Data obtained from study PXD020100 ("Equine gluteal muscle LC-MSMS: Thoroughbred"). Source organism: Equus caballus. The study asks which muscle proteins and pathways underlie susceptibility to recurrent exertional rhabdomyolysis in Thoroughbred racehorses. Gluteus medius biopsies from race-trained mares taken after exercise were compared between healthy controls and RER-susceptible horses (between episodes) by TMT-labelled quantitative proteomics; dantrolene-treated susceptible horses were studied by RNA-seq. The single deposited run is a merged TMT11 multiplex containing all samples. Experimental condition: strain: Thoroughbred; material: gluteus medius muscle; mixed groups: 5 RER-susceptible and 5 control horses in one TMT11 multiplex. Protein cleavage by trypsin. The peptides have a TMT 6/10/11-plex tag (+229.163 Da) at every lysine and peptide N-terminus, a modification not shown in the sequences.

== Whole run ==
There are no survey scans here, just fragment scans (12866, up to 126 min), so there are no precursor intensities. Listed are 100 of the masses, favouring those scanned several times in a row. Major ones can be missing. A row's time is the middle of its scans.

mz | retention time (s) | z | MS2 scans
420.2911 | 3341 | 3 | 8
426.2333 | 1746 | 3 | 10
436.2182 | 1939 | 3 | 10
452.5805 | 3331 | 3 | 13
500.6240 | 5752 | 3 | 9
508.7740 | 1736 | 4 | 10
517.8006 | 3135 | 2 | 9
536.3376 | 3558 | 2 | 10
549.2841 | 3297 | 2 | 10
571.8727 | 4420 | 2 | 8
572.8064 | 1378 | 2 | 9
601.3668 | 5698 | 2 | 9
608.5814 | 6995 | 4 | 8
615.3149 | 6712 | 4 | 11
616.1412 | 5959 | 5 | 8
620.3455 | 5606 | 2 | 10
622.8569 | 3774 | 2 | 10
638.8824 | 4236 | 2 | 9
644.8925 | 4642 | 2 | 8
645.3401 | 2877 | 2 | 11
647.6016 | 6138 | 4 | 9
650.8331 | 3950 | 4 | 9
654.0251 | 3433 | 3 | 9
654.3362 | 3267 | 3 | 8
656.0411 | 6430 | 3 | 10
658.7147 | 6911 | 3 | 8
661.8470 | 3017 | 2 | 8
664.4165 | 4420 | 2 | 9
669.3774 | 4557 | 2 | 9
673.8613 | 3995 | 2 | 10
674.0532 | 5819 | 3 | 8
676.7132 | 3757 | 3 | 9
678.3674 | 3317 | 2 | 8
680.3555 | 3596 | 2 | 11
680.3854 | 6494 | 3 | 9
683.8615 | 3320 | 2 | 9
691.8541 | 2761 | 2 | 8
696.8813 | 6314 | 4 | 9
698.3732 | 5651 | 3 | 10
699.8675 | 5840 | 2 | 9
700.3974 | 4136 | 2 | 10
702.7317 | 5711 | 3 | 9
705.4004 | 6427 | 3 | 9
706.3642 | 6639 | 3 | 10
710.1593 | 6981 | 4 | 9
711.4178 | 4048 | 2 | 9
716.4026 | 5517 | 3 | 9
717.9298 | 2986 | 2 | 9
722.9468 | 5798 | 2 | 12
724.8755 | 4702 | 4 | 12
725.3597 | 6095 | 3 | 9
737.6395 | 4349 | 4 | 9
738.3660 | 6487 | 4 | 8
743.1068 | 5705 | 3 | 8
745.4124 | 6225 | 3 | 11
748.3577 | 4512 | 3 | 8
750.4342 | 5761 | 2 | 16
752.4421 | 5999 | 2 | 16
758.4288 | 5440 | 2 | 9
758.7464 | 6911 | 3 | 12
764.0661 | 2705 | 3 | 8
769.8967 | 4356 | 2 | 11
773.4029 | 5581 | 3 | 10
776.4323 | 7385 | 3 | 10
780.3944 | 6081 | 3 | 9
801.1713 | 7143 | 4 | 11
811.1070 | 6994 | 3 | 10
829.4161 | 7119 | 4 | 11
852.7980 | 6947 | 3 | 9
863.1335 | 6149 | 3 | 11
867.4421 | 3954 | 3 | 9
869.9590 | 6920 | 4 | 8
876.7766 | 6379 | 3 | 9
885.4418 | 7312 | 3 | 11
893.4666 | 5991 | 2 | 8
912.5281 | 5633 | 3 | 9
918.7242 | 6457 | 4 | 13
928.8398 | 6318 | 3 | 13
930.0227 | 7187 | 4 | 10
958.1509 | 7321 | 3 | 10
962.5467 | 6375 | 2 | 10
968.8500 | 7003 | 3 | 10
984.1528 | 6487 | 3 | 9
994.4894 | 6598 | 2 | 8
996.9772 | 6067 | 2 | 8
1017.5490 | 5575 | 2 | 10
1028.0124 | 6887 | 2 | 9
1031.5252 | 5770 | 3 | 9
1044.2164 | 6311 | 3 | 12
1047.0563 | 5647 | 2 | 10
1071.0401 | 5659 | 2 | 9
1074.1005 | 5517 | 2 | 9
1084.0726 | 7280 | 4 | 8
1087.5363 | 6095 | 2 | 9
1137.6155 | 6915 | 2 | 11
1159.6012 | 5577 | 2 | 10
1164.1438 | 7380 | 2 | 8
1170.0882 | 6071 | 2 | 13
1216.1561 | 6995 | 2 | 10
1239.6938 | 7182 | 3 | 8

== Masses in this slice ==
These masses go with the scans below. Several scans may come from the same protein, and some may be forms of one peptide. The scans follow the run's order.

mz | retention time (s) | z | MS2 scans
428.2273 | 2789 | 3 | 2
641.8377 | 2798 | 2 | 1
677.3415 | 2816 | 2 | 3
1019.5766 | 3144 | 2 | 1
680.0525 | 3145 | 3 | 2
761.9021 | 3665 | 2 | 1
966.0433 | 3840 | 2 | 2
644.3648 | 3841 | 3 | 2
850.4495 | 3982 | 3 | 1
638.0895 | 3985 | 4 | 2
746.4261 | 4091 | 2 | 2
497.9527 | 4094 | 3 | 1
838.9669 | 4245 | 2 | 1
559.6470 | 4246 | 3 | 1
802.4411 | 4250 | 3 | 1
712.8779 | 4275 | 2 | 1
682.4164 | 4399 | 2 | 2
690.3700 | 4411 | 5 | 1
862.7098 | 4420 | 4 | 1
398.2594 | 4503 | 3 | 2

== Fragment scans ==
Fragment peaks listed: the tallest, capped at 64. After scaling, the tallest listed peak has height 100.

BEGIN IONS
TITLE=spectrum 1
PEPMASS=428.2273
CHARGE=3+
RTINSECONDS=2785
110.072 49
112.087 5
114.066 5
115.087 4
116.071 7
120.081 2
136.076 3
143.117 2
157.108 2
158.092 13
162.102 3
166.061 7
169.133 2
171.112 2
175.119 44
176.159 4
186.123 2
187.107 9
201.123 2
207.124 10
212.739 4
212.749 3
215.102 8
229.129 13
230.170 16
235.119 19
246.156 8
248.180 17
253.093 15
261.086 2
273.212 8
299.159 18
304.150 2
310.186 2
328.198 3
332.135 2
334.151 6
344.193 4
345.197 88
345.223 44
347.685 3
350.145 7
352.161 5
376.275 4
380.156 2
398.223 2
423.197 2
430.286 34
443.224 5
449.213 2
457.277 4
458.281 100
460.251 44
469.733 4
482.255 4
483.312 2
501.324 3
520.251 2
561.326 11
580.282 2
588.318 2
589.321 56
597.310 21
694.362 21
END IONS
Shortlist:
1. DLMPHDVAR [99%]
What each peak is: y1+ (175.119), y2+ (246.156), y3+ (345.223), y4+ (460.251), y5+ (597.310), y5++ (299.159), y6+ (694.362), y6++ (347.685), b1+ (345.197), b2+ (458.281), b3+ (589.321), b6++ (469.733), y1-H2O+ (157.108), y1-NH3+ (158.092), y2-NH3+ (229.129), y3-NH3+ (328.198), y4-NH3+ (443.224), y5-NH3+ (580.282), a2+ (430.286), a3+ (561.326), int(VA-CO) (143.117), int(VA) (171.112), int(DV-CO) (187.107), int(PH-CO) (207.124), int(DV) (215.102), int(PH) (235.119), int(HD) (253.093), int(PHD) (350.145), int(HDV) (352.161), int(HDVA) (423.197), int(PHDV) (449.213), int(PHDVA) (520.251), immonium H (110.072), immonium R-NH3 (112.087), intact tag (230.170)

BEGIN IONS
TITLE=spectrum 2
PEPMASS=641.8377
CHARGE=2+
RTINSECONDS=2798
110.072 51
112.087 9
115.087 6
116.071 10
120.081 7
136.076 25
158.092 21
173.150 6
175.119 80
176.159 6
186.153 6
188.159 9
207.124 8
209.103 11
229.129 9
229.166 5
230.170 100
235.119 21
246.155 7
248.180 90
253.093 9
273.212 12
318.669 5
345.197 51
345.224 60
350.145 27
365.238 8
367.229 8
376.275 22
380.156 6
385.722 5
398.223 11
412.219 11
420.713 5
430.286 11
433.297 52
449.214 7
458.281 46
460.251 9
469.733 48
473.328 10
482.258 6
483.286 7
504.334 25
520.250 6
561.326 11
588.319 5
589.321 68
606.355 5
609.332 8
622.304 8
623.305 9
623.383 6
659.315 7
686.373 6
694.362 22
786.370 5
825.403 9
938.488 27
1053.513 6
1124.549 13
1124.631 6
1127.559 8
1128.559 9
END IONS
The same neutral mass as scan 1, at another charge and at about the same time. Recurring here: that scan's b2+, b3+, b6++, y1+, y2+, y3+, y4+ and y6+.
Shortlist:
1. DLMPHDVAR [99%]
What each peak is: y1+ (175.119), y2+ (246.155), y3+ (345.224), y4+ (460.251), y6+ (694.362), y7+ (825.403), y8+ (938.488), b1+ (345.197), b2+ (458.281), b3+ (589.321), b4+ (686.373), b5++ (412.219), b6++ (469.733), y1-NH3+ (158.092), y2-NH3+ (229.129), a2+ (430.286), a3+ (561.326), int(PH-CO) (207.124), int(PH) (235.119), int(HD) (253.093), int(PHD) (350.145), int(PHDV) (449.214), int(PHDVA) (520.250), immonium H (110.072), immonium R-NH3 (112.087), intact tag (230.170)

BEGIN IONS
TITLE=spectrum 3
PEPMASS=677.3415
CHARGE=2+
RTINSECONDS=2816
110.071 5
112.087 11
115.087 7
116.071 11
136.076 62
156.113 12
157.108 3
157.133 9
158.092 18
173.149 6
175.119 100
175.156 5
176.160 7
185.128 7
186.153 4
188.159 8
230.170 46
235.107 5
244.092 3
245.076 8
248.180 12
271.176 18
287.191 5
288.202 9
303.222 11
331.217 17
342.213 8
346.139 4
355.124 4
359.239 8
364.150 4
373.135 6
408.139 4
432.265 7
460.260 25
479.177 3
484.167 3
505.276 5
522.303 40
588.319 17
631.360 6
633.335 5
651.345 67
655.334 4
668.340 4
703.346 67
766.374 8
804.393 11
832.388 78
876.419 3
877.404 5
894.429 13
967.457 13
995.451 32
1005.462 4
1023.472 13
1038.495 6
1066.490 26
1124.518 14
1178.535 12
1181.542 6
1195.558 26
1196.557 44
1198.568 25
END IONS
Shortlist:
1. TEQDEYALR [99%]
What each peak is: y1+ (175.119), y2+ (288.202), y3+ (359.239), y4+ (522.303), y5+ (651.345), y6+ (766.374), y7+ (894.429), y8+ (1023.472), b1+ (331.217), b2+ (460.260), b3+ (588.319), b4+ (703.346), b5+ (832.388), b6+ (995.451), b7+ (1066.490), y1-H2O+ (157.108), y1-NH3+ (158.092), y2-NH3+ (271.176), y3-NH3+ (342.213), y4-NH3+ (505.276), y5-H2O+ (633.335), y7-H2O+ (876.419), y7-NH3+ (877.404), y8-H2O+ (1005.462), a1+ (303.222), a2+ (432.265), a5+ (804.393), a6+ (967.457), a7+ (1038.495), p-H2O++ (668.340), int(AL-CO) (157.133), int(AL) (185.128), int(YA) (235.107), int(QD) (244.092), int(DE) (245.076), int(EYA-H2O) (346.139), int(EQD-H2O) (355.124), int(EYA) (364.150), int(EQD) (373.135), int(DEY) (408.139), int(DEYA) (479.177), immonium R-NH3 (112.087), immonium Y (136.076), intact tag (230.170)

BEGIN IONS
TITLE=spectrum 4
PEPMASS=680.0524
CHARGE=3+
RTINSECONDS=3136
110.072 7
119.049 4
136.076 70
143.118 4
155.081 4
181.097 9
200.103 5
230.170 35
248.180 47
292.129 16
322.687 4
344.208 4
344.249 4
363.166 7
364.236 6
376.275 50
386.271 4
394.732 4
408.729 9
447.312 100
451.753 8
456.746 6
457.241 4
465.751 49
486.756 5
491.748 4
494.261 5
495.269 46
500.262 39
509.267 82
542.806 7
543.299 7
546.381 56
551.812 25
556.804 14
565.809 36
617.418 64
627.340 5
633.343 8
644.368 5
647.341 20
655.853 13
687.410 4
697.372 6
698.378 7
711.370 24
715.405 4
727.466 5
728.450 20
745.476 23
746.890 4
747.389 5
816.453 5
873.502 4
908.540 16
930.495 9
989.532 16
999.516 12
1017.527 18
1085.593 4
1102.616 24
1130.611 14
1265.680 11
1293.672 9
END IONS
Shortlist:
1. RGSNATNSLYQAVAK [99%]
What each peak is: y1+ (376.275), y2+ (447.312), y3+ (546.381), y4+ (617.418), y5+ (745.476), y6+ (908.540), b1+ (386.271), b4+ (644.368), b4++ (322.687), b5+ (715.405), b6+ (816.453), b6++ (408.729), b7+ (930.495), b7++ (465.751), b8+ (1017.527), b8++ (509.267), b9+ (1130.611), b9++ (565.809), b10+ (1293.672), b10++ (647.341), b11++ (711.370), b12++ (746.890), y5-NH3+ (728.450), b4-NH3+ (627.340), b5-NH3+ (698.378), b7-H2O++ (456.746), b7-NH3++ (457.241), b8-H2O+ (999.516), b8-H2O++ (500.262), b9-H2O++ (556.804), a5+ (687.410), a8+ (989.532), a9+ (1102.616), a10+ (1265.680), int(QA) (200.103), int(YQ) (292.129), int(YQA) (363.166), immonium Y (136.076), intact tag (230.170), b12++ isotope (747.389)

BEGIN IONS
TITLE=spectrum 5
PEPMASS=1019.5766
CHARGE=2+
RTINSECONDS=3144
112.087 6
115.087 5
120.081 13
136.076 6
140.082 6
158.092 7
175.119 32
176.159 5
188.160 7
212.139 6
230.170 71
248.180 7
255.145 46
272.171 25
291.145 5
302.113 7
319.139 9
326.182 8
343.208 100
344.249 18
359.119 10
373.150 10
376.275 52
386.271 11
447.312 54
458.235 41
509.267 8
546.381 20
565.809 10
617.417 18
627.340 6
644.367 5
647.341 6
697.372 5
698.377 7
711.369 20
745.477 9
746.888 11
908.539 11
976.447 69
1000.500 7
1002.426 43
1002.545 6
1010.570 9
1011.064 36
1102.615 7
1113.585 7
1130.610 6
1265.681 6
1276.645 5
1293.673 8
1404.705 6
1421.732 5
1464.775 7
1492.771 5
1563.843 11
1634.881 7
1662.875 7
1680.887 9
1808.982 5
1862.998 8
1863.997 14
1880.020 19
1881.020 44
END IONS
The same neutral mass as scan 4, at another charge and at about the same time. Recurring here: that scan's b11++, b12++, y1+, y2+, y3+, y4+, y5+ and y6+.
Shortlist:
1. RGSNATNSLYQAVAK [99%]
What each peak is: y1+ (376.275), y2+ (447.312), y3+ (546.381), y4+ (617.417), y5+ (745.477), y6+ (908.539), b1+ (386.271), b4+ (644.367), b8++ (509.267), b9+ (1130.610), b9++ (565.809), b10+ (1293.673), b10++ (647.341), b11+ (1421.732), b11++ (711.369), b12+ (1492.771), b12++ (746.888), b14+ (1662.875), y14-H2O+ (1634.881), b4-NH3+ (627.340), b5-NH3+ (698.377), b8-NH3+ (1000.500), b9-NH3+ (1113.585), b10-NH3+ (1276.645), b11-NH3+ (1404.705), a9+ (1102.615), a10+ (1265.681), a12+ (1464.775), p-H2O++ (1010.570), p-NH3++ (1011.064), immonium R-NH3 (112.087), immonium Y (136.076), intact tag (230.170)

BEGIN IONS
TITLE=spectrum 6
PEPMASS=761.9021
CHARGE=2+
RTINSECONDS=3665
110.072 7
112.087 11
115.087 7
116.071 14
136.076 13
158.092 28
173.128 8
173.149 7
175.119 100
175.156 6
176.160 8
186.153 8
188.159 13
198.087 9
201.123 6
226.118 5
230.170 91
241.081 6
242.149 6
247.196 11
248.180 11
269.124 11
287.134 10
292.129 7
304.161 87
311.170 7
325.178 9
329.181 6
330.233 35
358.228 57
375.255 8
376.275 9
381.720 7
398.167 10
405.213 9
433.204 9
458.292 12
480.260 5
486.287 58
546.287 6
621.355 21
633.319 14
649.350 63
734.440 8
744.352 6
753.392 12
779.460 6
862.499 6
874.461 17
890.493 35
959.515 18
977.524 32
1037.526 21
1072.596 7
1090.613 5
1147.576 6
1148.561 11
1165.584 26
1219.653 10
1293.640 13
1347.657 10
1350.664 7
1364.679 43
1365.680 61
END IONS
Shortlist:
1. QQYLQSIEER [99%]
What each peak is: y1+ (175.119), y2+ (304.161), y3+ (433.204), y4+ (546.287), y5+ (633.319), y7+ (874.461), y8+ (1037.526), y9+ (1165.584), b1+ (358.228), b2+ (486.287), b3+ (649.350), b5+ (890.493), b6+ (977.524), b7+ (1090.613), b8+ (1219.653), y1-NH3+ (158.092), y2-NH3+ (287.134), y6-NH3+ (744.352), y9-H2O+ (1147.576), y9-NH3+ (1148.561), b6-H2O+ (959.515), b7-H2O+ (1072.596), a1+ (330.233), a2+ (458.292), a3+ (621.355), a5+ (862.499), p-NH3++ (753.392), int(SI-CO) (173.128), int(SI) (201.123), int(LQ) (242.149), int(QY) (292.129), int(LQS-H2O) (311.170), int(LQS) (329.181), int(QYL) (405.213), immonium R-NH3 (112.087), immonium Y (136.076), intact tag (230.170)

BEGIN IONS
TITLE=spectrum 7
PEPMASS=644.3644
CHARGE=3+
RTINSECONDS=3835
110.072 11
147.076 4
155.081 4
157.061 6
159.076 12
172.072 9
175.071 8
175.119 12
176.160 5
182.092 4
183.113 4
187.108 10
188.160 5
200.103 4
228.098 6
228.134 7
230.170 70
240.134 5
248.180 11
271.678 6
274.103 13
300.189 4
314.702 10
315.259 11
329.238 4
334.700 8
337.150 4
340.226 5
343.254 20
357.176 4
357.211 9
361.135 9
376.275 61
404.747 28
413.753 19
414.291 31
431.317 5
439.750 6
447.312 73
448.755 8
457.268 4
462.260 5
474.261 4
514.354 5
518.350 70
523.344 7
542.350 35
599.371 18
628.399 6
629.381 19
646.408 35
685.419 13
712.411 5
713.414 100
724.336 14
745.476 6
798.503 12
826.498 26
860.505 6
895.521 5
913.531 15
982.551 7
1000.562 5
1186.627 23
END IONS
Shortlist:
1. IAQGNLSSADVQAAK [99%]
What each peak is: y1+ (376.275), y2+ (447.312), y3+ (518.350), y4+ (646.408), y5+ (745.476), y6+ (860.505), b1+ (343.254), b2+ (414.291), b3+ (542.350), b4+ (599.371), b5+ (713.414), b6+ (826.498), b7+ (913.531), b8+ (1000.562), b10+ (1186.627), y4-H2O+ (628.399), y4-NH3+ (629.381), y7-H2O++ (457.268), b7-H2O+ (895.521), b8-H2O+ (982.551), a1+ (315.259), a3+ (514.354), a5+ (685.419), a6+ (798.503), int(SS-CO) (147.076), int(SS-H2O) (157.061), int(SA) (159.076), int(GN) (172.072), int(SS) (175.071), int(AQ) (200.103), int(NL) (228.134), int(SAD) (274.103), int(SSAD) (361.135), intact tag (230.170)

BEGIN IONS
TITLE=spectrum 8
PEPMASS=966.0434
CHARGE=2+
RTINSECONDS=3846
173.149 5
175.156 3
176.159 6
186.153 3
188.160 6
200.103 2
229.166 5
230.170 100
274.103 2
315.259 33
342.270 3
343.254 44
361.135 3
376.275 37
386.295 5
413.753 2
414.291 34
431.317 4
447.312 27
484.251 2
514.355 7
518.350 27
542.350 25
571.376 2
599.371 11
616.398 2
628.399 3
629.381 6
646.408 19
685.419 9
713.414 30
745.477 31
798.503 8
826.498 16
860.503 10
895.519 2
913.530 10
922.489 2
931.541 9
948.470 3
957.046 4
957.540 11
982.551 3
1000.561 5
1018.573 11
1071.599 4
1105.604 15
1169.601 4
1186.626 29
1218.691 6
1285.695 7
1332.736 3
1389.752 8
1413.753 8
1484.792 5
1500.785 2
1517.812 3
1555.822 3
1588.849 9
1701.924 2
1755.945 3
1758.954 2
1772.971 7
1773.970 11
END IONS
The same neutral mass as scan 7, in a different charge state and at about the same time. Recurring here: that scan's b8+, b10+, y1+, y2+, y3+, y4+, y5+ and y6+.
Shortlist:
1. IAQGNLSSADVQAAK [99%]
What each peak is: y1+ (376.275), y2+ (447.312), y3+ (518.350), y4+ (646.408), y5+ (745.477), y6+ (860.503), y7+ (931.541), y8+ (1018.573), y9+ (1105.604), y10+ (1218.691), y11+ (1332.736), y12+ (1389.752), y13+ (1517.812), y14+ (1588.849), b1+ (343.254), b2+ (414.291), b3+ (542.350), b4+ (599.371), b5+ (713.414), b6+ (826.498), b7+ (913.530), b8+ (1000.561), b9+ (1071.599), b10+ (1186.626), b11+ (1285.695), b12+ (1413.753), b13+ (1484.792), b14+ (1555.822), y4-H2O+ (628.399), y4-NH3+ (629.381), y13-NH3+ (1500.785), b7-H2O+ (895.519), b8-H2O+ (982.551), b10-NH3+ (1169.601), a1+ (315.259), a2+ (386.295), a3+ (514.355), a4+ (571.376), a5+ (685.419), a6+ (798.503), p-H2O++ (957.046), p-NH3++ (957.540), int(AQ) (200.103), int(SAD) (274.103), int(SSAD) (361.135), intact tag (230.170)

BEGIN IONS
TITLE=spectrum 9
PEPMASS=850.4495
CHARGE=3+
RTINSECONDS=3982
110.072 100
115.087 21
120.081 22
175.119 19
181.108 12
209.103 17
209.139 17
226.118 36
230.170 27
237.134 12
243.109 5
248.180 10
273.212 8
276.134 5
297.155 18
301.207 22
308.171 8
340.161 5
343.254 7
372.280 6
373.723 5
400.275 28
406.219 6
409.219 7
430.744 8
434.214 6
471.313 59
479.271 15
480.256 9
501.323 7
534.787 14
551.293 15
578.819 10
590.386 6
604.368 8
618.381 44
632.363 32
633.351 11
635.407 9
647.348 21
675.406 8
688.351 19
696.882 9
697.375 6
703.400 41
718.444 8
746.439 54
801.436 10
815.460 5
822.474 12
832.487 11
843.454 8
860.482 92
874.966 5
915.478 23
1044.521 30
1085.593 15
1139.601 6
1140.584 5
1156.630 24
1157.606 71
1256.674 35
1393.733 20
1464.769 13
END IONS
Shortlist:
1. AVAFQNPQAHVIENLHAAAYR [99%]
What each peak is: y1+ (175.119), y3+ (409.219), y4+ (480.256), y5+ (551.293), y6+ (688.351), y7+ (801.436), y8+ (915.478), y9+ (1044.521), y10+ (1157.606), y11+ (1256.674), y12+ (1393.733), y12++ (697.375), y13+ (1464.769), b1+ (301.207), b2+ (400.275), b3+ (471.313), b4+ (618.381), b5+ (746.439), b6+ (860.482), b8+ (1085.593), b9+ (1156.630), b10++ (647.348), b11++ (696.882), b14++ (874.966), y10-NH3+ (1140.584), b6-NH3+ (843.454), b9-NH3+ (1139.601), a1+ (273.212), a2+ (372.280), a4+ (590.386), a5+ (718.444), a6+ (832.487), int(AH-CO) (181.108), int(AH) (209.103), int(HV-CO) (209.139), int(PQ) (226.118), int(HV) (237.134), int(QN) (243.109), int(FQ) (276.134), int(PQA) (297.155), int(AHV) (308.171), int(QNP) (340.161), int(PQAH) (434.214), immonium H (110.072), immonium F (120.081), intact tag (230.170)

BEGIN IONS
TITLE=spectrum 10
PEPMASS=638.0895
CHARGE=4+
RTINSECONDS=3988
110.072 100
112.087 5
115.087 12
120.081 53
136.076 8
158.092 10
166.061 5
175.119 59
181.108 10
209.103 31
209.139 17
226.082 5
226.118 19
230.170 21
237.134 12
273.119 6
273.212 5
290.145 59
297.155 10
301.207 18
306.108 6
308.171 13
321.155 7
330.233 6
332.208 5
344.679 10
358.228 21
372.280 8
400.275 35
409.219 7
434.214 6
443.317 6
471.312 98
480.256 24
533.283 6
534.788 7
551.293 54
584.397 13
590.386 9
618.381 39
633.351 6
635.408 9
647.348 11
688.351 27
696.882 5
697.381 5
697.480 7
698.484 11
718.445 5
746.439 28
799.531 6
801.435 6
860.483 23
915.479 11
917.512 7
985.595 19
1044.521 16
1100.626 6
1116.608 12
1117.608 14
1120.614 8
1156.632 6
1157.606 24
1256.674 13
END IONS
The same neutral mass as scan 9, at another charge and at about the same time. Shared peaks include scan 9's y4+, y5+, y6+, y7+, y8+, y9+, y10+ and y11+.
Shortlist:
1. AVAFQNPQAHVIENLHAAAYR [99%]
What each peak is: y1+ (175.119), y3+ (409.219), y4+ (480.256), y5+ (551.293), y6+ (688.351), y6++ (344.679), y7+ (801.435), y8+ (915.479), y9+ (1044.521), y10+ (1157.606), y11+ (1256.674), b1+ (301.207), b2+ (400.275), b3+ (471.312), b4+ (618.381), b5+ (746.439), b6+ (860.483), b9+ (1156.632), b10++ (647.348), b11++ (696.882), y1-NH3+ (158.092), y2-NH3+ (321.155), a1+ (273.212), a2+ (372.280), a3+ (443.317), a4+ (590.386), a5+ (718.445), int(AH-CO) (181.108), int(AH) (209.103), int(HV-CO) (209.139), int(PQ) (226.118), int(HV) (237.134), int(PQA) (297.155), int(AHV) (308.171), int(PQAH) (434.214), int(PQAHV) (533.283), immonium H (110.072), immonium R-NH3 (112.087), immonium F (120.081), immonium Y (136.076), intact tag (230.170), b11++ isotope (697.381)

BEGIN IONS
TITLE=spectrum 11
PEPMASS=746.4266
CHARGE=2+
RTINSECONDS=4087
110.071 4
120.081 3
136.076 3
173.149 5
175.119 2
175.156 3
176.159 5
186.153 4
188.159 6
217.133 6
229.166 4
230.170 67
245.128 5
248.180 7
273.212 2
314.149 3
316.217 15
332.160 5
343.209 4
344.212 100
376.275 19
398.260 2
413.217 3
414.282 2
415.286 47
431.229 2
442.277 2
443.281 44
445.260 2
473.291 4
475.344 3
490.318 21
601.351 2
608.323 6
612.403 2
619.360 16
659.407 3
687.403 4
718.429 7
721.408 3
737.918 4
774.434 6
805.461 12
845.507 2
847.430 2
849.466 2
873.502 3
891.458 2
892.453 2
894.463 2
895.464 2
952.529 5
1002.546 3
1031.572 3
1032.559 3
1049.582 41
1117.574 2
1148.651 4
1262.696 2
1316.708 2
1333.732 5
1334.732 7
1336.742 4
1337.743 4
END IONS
Shortlist:
1. NVPFSVENK [99%]
What each peak is: y1+ (376.275), y2+ (490.318), y3+ (619.360), y4+ (718.429), y5+ (805.461), y6+ (952.529), y7+ (1049.582), y8+ (1148.651), b1+ (344.212), b2+ (443.281), b4+ (687.403), b5+ (774.434), b6+ (873.502), b7+ (1002.546), y2-NH3+ (473.291), y3-H2O+ (601.351), y7-H2O+ (1031.572), y7-NH3+ (1032.559), a1+ (316.217), a2+ (415.286), a4+ (659.407), a6+ (845.507), p-NH3++ (737.918), int(PF-CO) (217.133), int(PF) (245.128), int(PFS-H2O) (314.149), int(PFS) (332.160), int(VPFS) (431.229), immonium F (120.081), intact tag (230.170)

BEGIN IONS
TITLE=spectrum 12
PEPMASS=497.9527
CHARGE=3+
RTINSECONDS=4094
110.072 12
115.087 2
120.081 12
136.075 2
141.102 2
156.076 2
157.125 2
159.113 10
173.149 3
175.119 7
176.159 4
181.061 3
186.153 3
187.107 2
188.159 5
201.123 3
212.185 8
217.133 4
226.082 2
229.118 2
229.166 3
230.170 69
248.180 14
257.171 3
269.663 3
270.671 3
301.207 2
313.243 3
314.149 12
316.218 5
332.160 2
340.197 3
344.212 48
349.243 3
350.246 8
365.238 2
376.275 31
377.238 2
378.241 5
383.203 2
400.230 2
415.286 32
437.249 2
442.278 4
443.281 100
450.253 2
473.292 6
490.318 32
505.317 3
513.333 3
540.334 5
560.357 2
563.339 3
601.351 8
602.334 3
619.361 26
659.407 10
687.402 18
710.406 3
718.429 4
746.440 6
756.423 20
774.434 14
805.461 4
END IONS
The same neutral mass as scan 11, in a different charge state and at about the same time. The peaks in common include scan 11's b2+, b4+, b5+, y1+, y2+, y3+, y4+ and y5+.
Shortlist:
1. NVPFSVENK [99%]
What each peak is: y1+ (376.275), y2+ (490.318), y3+ (619.361), y4+ (718.429), y5+ (805.461), b1+ (344.212), b2+ (443.281), b3+ (540.334), b4+ (687.402), b5+ (774.434), y2-NH3+ (473.292), y3-H2O+ (601.351), y3-NH3+ (602.334), b5-H2O+ (756.423), a1+ (316.218), a2+ (415.286), a4+ (659.407), a5+ (746.440), int(SV-CO) (159.113), int(SV) (187.107), int(VE-CO) (201.123), int(VE) (229.118), int(PFS-H2O) (314.149), int(PFS) (332.160), immonium F (120.081), intact tag (230.170)

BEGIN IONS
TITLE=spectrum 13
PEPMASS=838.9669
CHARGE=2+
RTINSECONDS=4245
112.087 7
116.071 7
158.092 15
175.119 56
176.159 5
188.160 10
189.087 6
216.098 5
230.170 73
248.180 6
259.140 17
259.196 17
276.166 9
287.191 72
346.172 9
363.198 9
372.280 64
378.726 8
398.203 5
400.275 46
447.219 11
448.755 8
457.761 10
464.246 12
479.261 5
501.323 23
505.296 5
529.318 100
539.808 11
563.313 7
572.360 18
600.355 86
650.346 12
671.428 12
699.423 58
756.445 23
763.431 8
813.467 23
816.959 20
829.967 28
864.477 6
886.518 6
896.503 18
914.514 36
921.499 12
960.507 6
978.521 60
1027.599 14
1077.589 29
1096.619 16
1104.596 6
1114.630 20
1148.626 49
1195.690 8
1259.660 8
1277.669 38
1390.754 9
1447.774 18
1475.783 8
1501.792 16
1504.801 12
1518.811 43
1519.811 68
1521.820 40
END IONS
Shortlist:
1. GIEAVGGTLSVTSTR [99%]
What each peak is: y1+ (175.119), y2+ (276.166), y3+ (363.198), y4+ (464.246), y5+ (563.313), y6+ (650.346), y7+ (763.431), y8+ (864.477), y9+ (921.499), y10+ (978.521), y11+ (1077.589), y12+ (1148.626), y13+ (1277.669), y14+ (1390.754), b1+ (287.191), b2+ (400.275), b3+ (529.318), b4+ (600.355), b5+ (699.423), b6+ (756.445), b7+ (813.467), b8+ (914.514), b9+ (1027.599), b10+ (1114.630), y1-NH3+ (158.092), y2-NH3+ (259.140), y3-NH3+ (346.172), y4-NH3+ (447.219), y10-H2O+ (960.507), y13-H2O+ (1259.660), b8-H2O+ (896.503), b10-H2O+ (1096.619), b11-H2O+ (1195.690), a1+ (259.196), a2+ (372.280), a3+ (501.323), a4+ (572.360), a5+ (671.428), a8+ (886.518), p-H2O++ (829.967), int(TS) (189.087), int(GGT) (216.098), immonium R-NH3 (112.087), intact tag (230.170)

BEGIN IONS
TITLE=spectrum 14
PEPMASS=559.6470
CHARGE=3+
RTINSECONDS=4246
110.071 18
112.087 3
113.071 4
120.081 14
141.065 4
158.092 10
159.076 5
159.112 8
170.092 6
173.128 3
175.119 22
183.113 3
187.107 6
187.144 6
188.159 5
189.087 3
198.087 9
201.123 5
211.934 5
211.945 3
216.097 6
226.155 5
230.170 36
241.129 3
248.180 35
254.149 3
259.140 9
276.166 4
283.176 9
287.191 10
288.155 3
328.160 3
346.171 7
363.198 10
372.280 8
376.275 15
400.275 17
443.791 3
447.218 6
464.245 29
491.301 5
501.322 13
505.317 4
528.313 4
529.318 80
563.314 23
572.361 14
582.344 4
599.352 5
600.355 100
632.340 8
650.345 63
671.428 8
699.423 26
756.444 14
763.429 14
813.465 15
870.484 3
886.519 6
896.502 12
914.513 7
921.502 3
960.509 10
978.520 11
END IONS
The same neutral mass as scan 13, in a different charge state and at about the same time. Recurring here: scan 13's y2+, y3+, y4+, y5+, y6+, y7+, y9+ and y10+.
Shortlist:
1. GIEAVGGTLSVTSTR [99%]
What each peak is: y1+ (175.119), y2+ (276.166), y3+ (363.198), y4+ (464.245), y5+ (563.314), y6+ (650.345), y7+ (763.429), y9+ (921.502), y10+ (978.520), b1+ (287.191), b2+ (400.275), b3+ (529.318), b4+ (600.355), b5+ (699.423), b6+ (756.444), b7+ (813.465), b8+ (914.513), y1-NH3+ (158.092), y2-NH3+ (259.140), y3-NH3+ (346.171), y4-NH3+ (447.218), y6-H2O+ (632.340), y10-H2O+ (960.509), b4-H2O+ (582.344), b8-H2O+ (896.502), a2+ (372.280), a3+ (501.322), a4+ (572.361), a5+ (671.428), a8+ (886.519), int(GT-H2O) (141.065), int(GT) (159.076), int(SV-CO) (159.112), int(LS-CO) (173.128), int(LS-H2O) (183.113), int(SV) (187.107), int(TS) (189.087), int(GGT-H2O) (198.087), int(LS) (201.123), int(GGT) (216.097), int(SVT) (288.155), immonium R-NH3 (112.087), intact tag (230.170)

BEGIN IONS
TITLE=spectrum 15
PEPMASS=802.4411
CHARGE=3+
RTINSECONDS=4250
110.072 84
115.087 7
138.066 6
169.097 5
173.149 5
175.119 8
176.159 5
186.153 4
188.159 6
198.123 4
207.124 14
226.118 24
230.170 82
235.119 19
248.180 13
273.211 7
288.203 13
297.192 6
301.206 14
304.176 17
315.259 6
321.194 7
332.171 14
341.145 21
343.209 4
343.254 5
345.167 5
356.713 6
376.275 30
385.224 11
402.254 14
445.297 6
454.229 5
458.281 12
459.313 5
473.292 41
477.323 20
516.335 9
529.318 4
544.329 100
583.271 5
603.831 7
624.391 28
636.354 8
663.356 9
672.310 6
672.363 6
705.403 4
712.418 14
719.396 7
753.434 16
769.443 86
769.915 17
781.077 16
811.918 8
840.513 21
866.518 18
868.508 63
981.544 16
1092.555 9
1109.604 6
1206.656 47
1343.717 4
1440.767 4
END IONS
Shortlist:
1. ATAAPAGVPPHPQDLEFTK [99%]
What each peak is: y1+ (376.275), y2+ (477.323), y3+ (624.391), y4+ (753.434), y5+ (866.518), y6+ (981.544), y7+ (1109.604), y8+ (1206.656), y8++ (603.831), y9+ (1343.717), y9++ (672.363), y10+ (1440.767), b1+ (301.206), b2+ (402.254), b3+ (473.292), b4+ (544.329), b6+ (712.418), b7+ (769.443), b8+ (868.508), y2-H2O+ (459.313), y9-H2O++ (663.356), a1+ (273.211), a3+ (445.297), a4+ (516.335), a8+ (840.513), int(AP) (169.097), int(PQ-CO) (198.123), int(PH-CO) (207.124), int(PQ) (226.118), int(PH) (235.119), int(PPH) (332.171), int(PQD) (341.145), int(PQDL) (454.229), int(PQDLE) (583.271), int(PPHPQD) (672.310), immonium H (110.072), intact tag (230.170)

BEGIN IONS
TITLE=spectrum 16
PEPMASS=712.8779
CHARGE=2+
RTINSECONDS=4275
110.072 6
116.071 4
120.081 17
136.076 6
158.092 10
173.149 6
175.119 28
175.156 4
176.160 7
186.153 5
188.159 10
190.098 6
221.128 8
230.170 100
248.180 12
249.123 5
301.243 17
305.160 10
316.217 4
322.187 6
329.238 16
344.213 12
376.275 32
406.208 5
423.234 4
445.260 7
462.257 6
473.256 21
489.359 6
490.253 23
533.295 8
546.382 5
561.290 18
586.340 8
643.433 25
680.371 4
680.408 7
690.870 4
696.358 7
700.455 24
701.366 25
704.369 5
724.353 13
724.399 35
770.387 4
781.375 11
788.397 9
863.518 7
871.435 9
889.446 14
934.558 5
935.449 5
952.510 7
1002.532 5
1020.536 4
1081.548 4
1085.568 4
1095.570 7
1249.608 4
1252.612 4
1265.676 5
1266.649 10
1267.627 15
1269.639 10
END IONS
Shortlist:
1. NEIDSTLTFR [99%]
What each peak is: y1+ (175.119), y2+ (322.187), y3+ (423.234), y6+ (724.399), y8+ (952.510), y9+ (1081.548), b1+ (344.213), b2+ (473.256), b3+ (586.340), b4+ (701.366), b5+ (788.397), b6+ (889.446), b7+ (1002.532), y1-NH3+ (158.092), y2-NH3+ (305.160), y3-NH3+ (406.208), b5-H2O+ (770.387), b6-H2O+ (871.435), b8-H2O+ (1085.568), a1+ (316.217), a2+ (445.260), p-NH3++ (704.369), immonium F (120.081), intact tag (230.170)

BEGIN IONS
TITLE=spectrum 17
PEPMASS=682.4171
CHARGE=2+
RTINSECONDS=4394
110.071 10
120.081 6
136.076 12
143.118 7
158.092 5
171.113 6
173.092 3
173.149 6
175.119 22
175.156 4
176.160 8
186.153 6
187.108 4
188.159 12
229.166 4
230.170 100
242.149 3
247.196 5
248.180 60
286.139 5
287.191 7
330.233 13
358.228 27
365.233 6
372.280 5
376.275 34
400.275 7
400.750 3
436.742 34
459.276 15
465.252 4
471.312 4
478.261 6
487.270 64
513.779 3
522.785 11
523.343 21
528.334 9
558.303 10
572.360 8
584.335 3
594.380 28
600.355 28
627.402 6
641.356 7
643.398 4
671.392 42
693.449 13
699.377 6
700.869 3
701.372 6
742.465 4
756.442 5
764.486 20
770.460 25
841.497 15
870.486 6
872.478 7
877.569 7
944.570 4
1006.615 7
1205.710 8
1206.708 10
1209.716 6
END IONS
Shortlist:
1. QEIAVAFK [99%]
What each peak is: y1+ (376.275), y2+ (523.343), y3+ (594.380), y4+ (693.449), y5+ (764.486), y6+ (877.569), y7+ (1006.615), b1+ (358.228), b2+ (487.270), b3+ (600.355), b4+ (671.392), b5+ (770.460), b6+ (841.497), a1+ (330.233), a2+ (459.276), a3+ (572.360), a4+ (643.398), a5+ (742.465), int(AV-CO) (143.118), int(AV) (171.113), int(AVA) (242.149), immonium F (120.081), intact tag (230.170)
Probably co-isolated: GLAGVENVTELKK (3+, m/z 682.42): b2+ (400.275), b3+ (471.312), b4+ (528.334), b5+ (627.402), b6+ (756.442), b7+ (870.486)

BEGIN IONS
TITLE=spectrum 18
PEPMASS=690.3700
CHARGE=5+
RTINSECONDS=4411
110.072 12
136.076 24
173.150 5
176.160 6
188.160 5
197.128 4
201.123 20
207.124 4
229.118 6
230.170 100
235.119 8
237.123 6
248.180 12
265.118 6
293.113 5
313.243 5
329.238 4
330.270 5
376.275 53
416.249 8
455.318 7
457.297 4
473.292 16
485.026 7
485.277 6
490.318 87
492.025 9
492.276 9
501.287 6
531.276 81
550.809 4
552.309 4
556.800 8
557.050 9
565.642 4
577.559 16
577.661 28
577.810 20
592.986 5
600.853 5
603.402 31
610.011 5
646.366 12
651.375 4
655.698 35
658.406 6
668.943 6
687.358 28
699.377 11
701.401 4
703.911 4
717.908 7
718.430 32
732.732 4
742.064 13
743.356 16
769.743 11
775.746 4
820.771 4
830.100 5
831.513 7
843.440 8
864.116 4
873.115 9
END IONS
Shortlist:
1. WDPDKTGDKPHMQTYEIDLNK [99%]
What each peak is: y1+ (376.275), y2+ (490.318), y3+ (603.402), y4+ (718.430), y5+ (831.513), b1+ (416.249), b2+ (531.276), b4+ (743.356), b5++ (550.809), b8++ (687.358), b9+++ (577.661), b10+++ (610.011), b11+++ (655.698), b12+++ (699.377), b13+++ (742.064), b14+++ (775.746), b15+++ (830.100), b16+++ (873.115), y2-NH3+ (473.292), y4-NH3+ (701.401), int(ID-CO) (201.123), int(PH-CO) (207.124), int(ID) (229.118), int(PH) (235.119), int(TY-CO) (237.123), int(TY) (265.118), int(YE) (293.113), int(KP) (455.318), int(PDKTGD) (843.440), immonium H (110.072), immonium Y (136.076), intact tag (230.170)

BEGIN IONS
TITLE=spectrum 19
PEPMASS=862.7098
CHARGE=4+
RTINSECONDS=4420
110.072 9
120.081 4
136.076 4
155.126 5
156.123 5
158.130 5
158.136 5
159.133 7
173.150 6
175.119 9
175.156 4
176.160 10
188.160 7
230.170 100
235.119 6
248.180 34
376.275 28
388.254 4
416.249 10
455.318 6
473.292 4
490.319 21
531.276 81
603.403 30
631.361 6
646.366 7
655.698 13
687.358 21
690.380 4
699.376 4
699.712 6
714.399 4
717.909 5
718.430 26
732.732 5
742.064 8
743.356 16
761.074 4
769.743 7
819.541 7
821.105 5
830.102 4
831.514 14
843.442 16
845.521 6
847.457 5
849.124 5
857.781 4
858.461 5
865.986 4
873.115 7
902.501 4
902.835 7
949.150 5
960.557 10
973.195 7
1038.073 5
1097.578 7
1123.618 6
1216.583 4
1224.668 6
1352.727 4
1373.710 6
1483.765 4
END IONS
Same neutral mass as scan 18, at another charge and at about the same time. The peaks in common include that scan's b13+++, b15+++, b16+++, y1+, y2+, y3+, y4+ and y5+.
Shortlist:
1. WDPDKTGDKPHMQTYEIDLNK [99%]
What each peak is: y1+ (376.275), y2+ (490.319), y3+ (603.403), y4+ (718.430), y5+ (831.514), y6+ (960.557), y7+ (1123.618), y8+ (1224.668), y9+ (1352.727), y10+ (1483.765), y13++ (1038.073), y17+++ (902.501), y19+++ (973.195), b1+ (416.249), b2+ (531.276), b4+ (743.356), b8+ (1373.710), b8++ (687.358), b9++ (865.986), b11+++ (655.698), b12+++ (699.376), b13+++ (742.064), b15+++ (830.102), b16+++ (873.115), b18+++ (949.150), y2-NH3+ (473.292), a1+ (388.254), p-NH3++++ (858.461), int(PH) (235.119), int(KP) (455.318), int(DKTG) (631.361), int(PDKTGD) (843.442), immonium H (110.072), immonium Y (136.076), intact tag (230.170), b12+++ isotope (699.712), y17+++ isotope (902.835)

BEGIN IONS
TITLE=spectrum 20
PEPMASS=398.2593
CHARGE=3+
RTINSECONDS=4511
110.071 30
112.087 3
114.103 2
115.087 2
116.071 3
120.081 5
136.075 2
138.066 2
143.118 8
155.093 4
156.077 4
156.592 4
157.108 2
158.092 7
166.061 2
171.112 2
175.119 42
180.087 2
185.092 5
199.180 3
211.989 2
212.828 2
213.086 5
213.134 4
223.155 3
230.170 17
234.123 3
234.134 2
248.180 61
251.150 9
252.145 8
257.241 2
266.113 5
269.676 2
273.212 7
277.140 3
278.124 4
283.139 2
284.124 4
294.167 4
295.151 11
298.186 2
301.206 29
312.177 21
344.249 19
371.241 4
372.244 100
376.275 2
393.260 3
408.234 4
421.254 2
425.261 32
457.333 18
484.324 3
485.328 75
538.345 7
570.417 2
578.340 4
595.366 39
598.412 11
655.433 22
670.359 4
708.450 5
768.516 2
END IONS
Shortlist:
1. AALLGLLHR [99%]
What each peak is: y1+ (175.119), y2+ (312.177), y2++ (156.592), y3+ (425.261), y3++ (213.134), y4+ (538.345), y4++ (269.676), y5+ (595.366), y5++ (298.186), y6+ (708.450), b1+ (301.206), b2+ (372.244), b3+ (485.328), b4+ (598.412), b5+ (655.433), b6+ (768.516), y1-H2O+ (157.108), y1-NH3+ (158.092), y2-H2O+ (294.167), y2-NH3+ (295.151), y3-NH3+ (408.234), y5-NH3+ (578.340), a1+ (273.212), a2+ (344.249), a3+ (457.333), a4+ (570.417), int(LG-CO) (143.118), int(LG) (171.112), int(LH-CO) (223.155), int(LH) (251.150), int(GLLH) (421.254), immonium H (110.071), immonium R-NH3 (112.087), intact tag (230.170)

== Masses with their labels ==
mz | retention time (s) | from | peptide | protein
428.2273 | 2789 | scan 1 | DLMPHDVAR | HADHB
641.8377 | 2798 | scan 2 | DLMPHDVAR | HADHB
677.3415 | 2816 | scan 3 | TEQDEYALR | HADHB
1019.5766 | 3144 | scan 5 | RGSNATNSLYQAVAK | UQCRC2
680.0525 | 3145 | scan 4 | RGSNATNSLYQAVAK | UQCRC2
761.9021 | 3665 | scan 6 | QQYLQSIEER | SDHB
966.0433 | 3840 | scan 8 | IAQGNLSSADVQAAK | UQCRC2
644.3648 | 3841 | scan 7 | IAQGNLSSADVQAAK | UQCRC2
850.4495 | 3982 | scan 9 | AVAFQNPQAHVIENLHAAAYR | UQCRC2
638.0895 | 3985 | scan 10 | AVAFQNPQAHVIENLHAAAYR | UQCRC2
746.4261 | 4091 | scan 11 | NVPFSVENK | Cytochrome c oxidase subunit 7C, mitochondrial (A0A3Q2I0G5)
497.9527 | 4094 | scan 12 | NVPFSVENK | Cytochrome c oxidase subunit 7C, mitochondrial (A0A3Q2I0G5)
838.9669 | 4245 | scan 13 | GIEAVGGTLSVTSTR | UQCRC2
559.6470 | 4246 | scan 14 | GIEAVGGTLSVTSTR | UQCRC2
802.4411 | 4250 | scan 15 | ATAAPAGVPPHPQDLEFTK | UQCRC2
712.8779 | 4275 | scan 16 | NEIDSTLTFR | SDHB
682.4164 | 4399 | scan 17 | QEIAVAFK | ANXA5
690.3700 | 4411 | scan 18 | WDPDKTGDKPHMQTYEIDLNK | SDHB
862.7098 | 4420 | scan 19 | WDPDKTGDKPHMQTYEIDLNK | SDHB
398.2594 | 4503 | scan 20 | AALLGLLHR | HADHB

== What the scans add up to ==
- Scans 1, 2, 3 and 20: 3 peptides of Trifunctional enzyme subunit beta, mitochondrial (HADHB, A0A9L0RW11). These scans cover residues 151-168 and 317-325 of its 552 residues.
- Scans 4, 5, 7, 8, 9, 10, 13, 14 and 15: 5 peptides of Ubiquinol-cytochrome c reductase core protein 2 (UQCRC2, A0A3Q2HD59). These scans cover residues 24-42, 102-116, 163-183, 301-315 and 361-375 of its 459 residues.
- Scans 6, 16, 18 and 19: 3 peptides of Succinate dehydrogenase [ubiquinone] iron-sulfur subunit, mitochondrial (SDHB, A0A9L0SBP9). These scans cover residues 47-67, 81-90 and 168-177 of its 289 residues.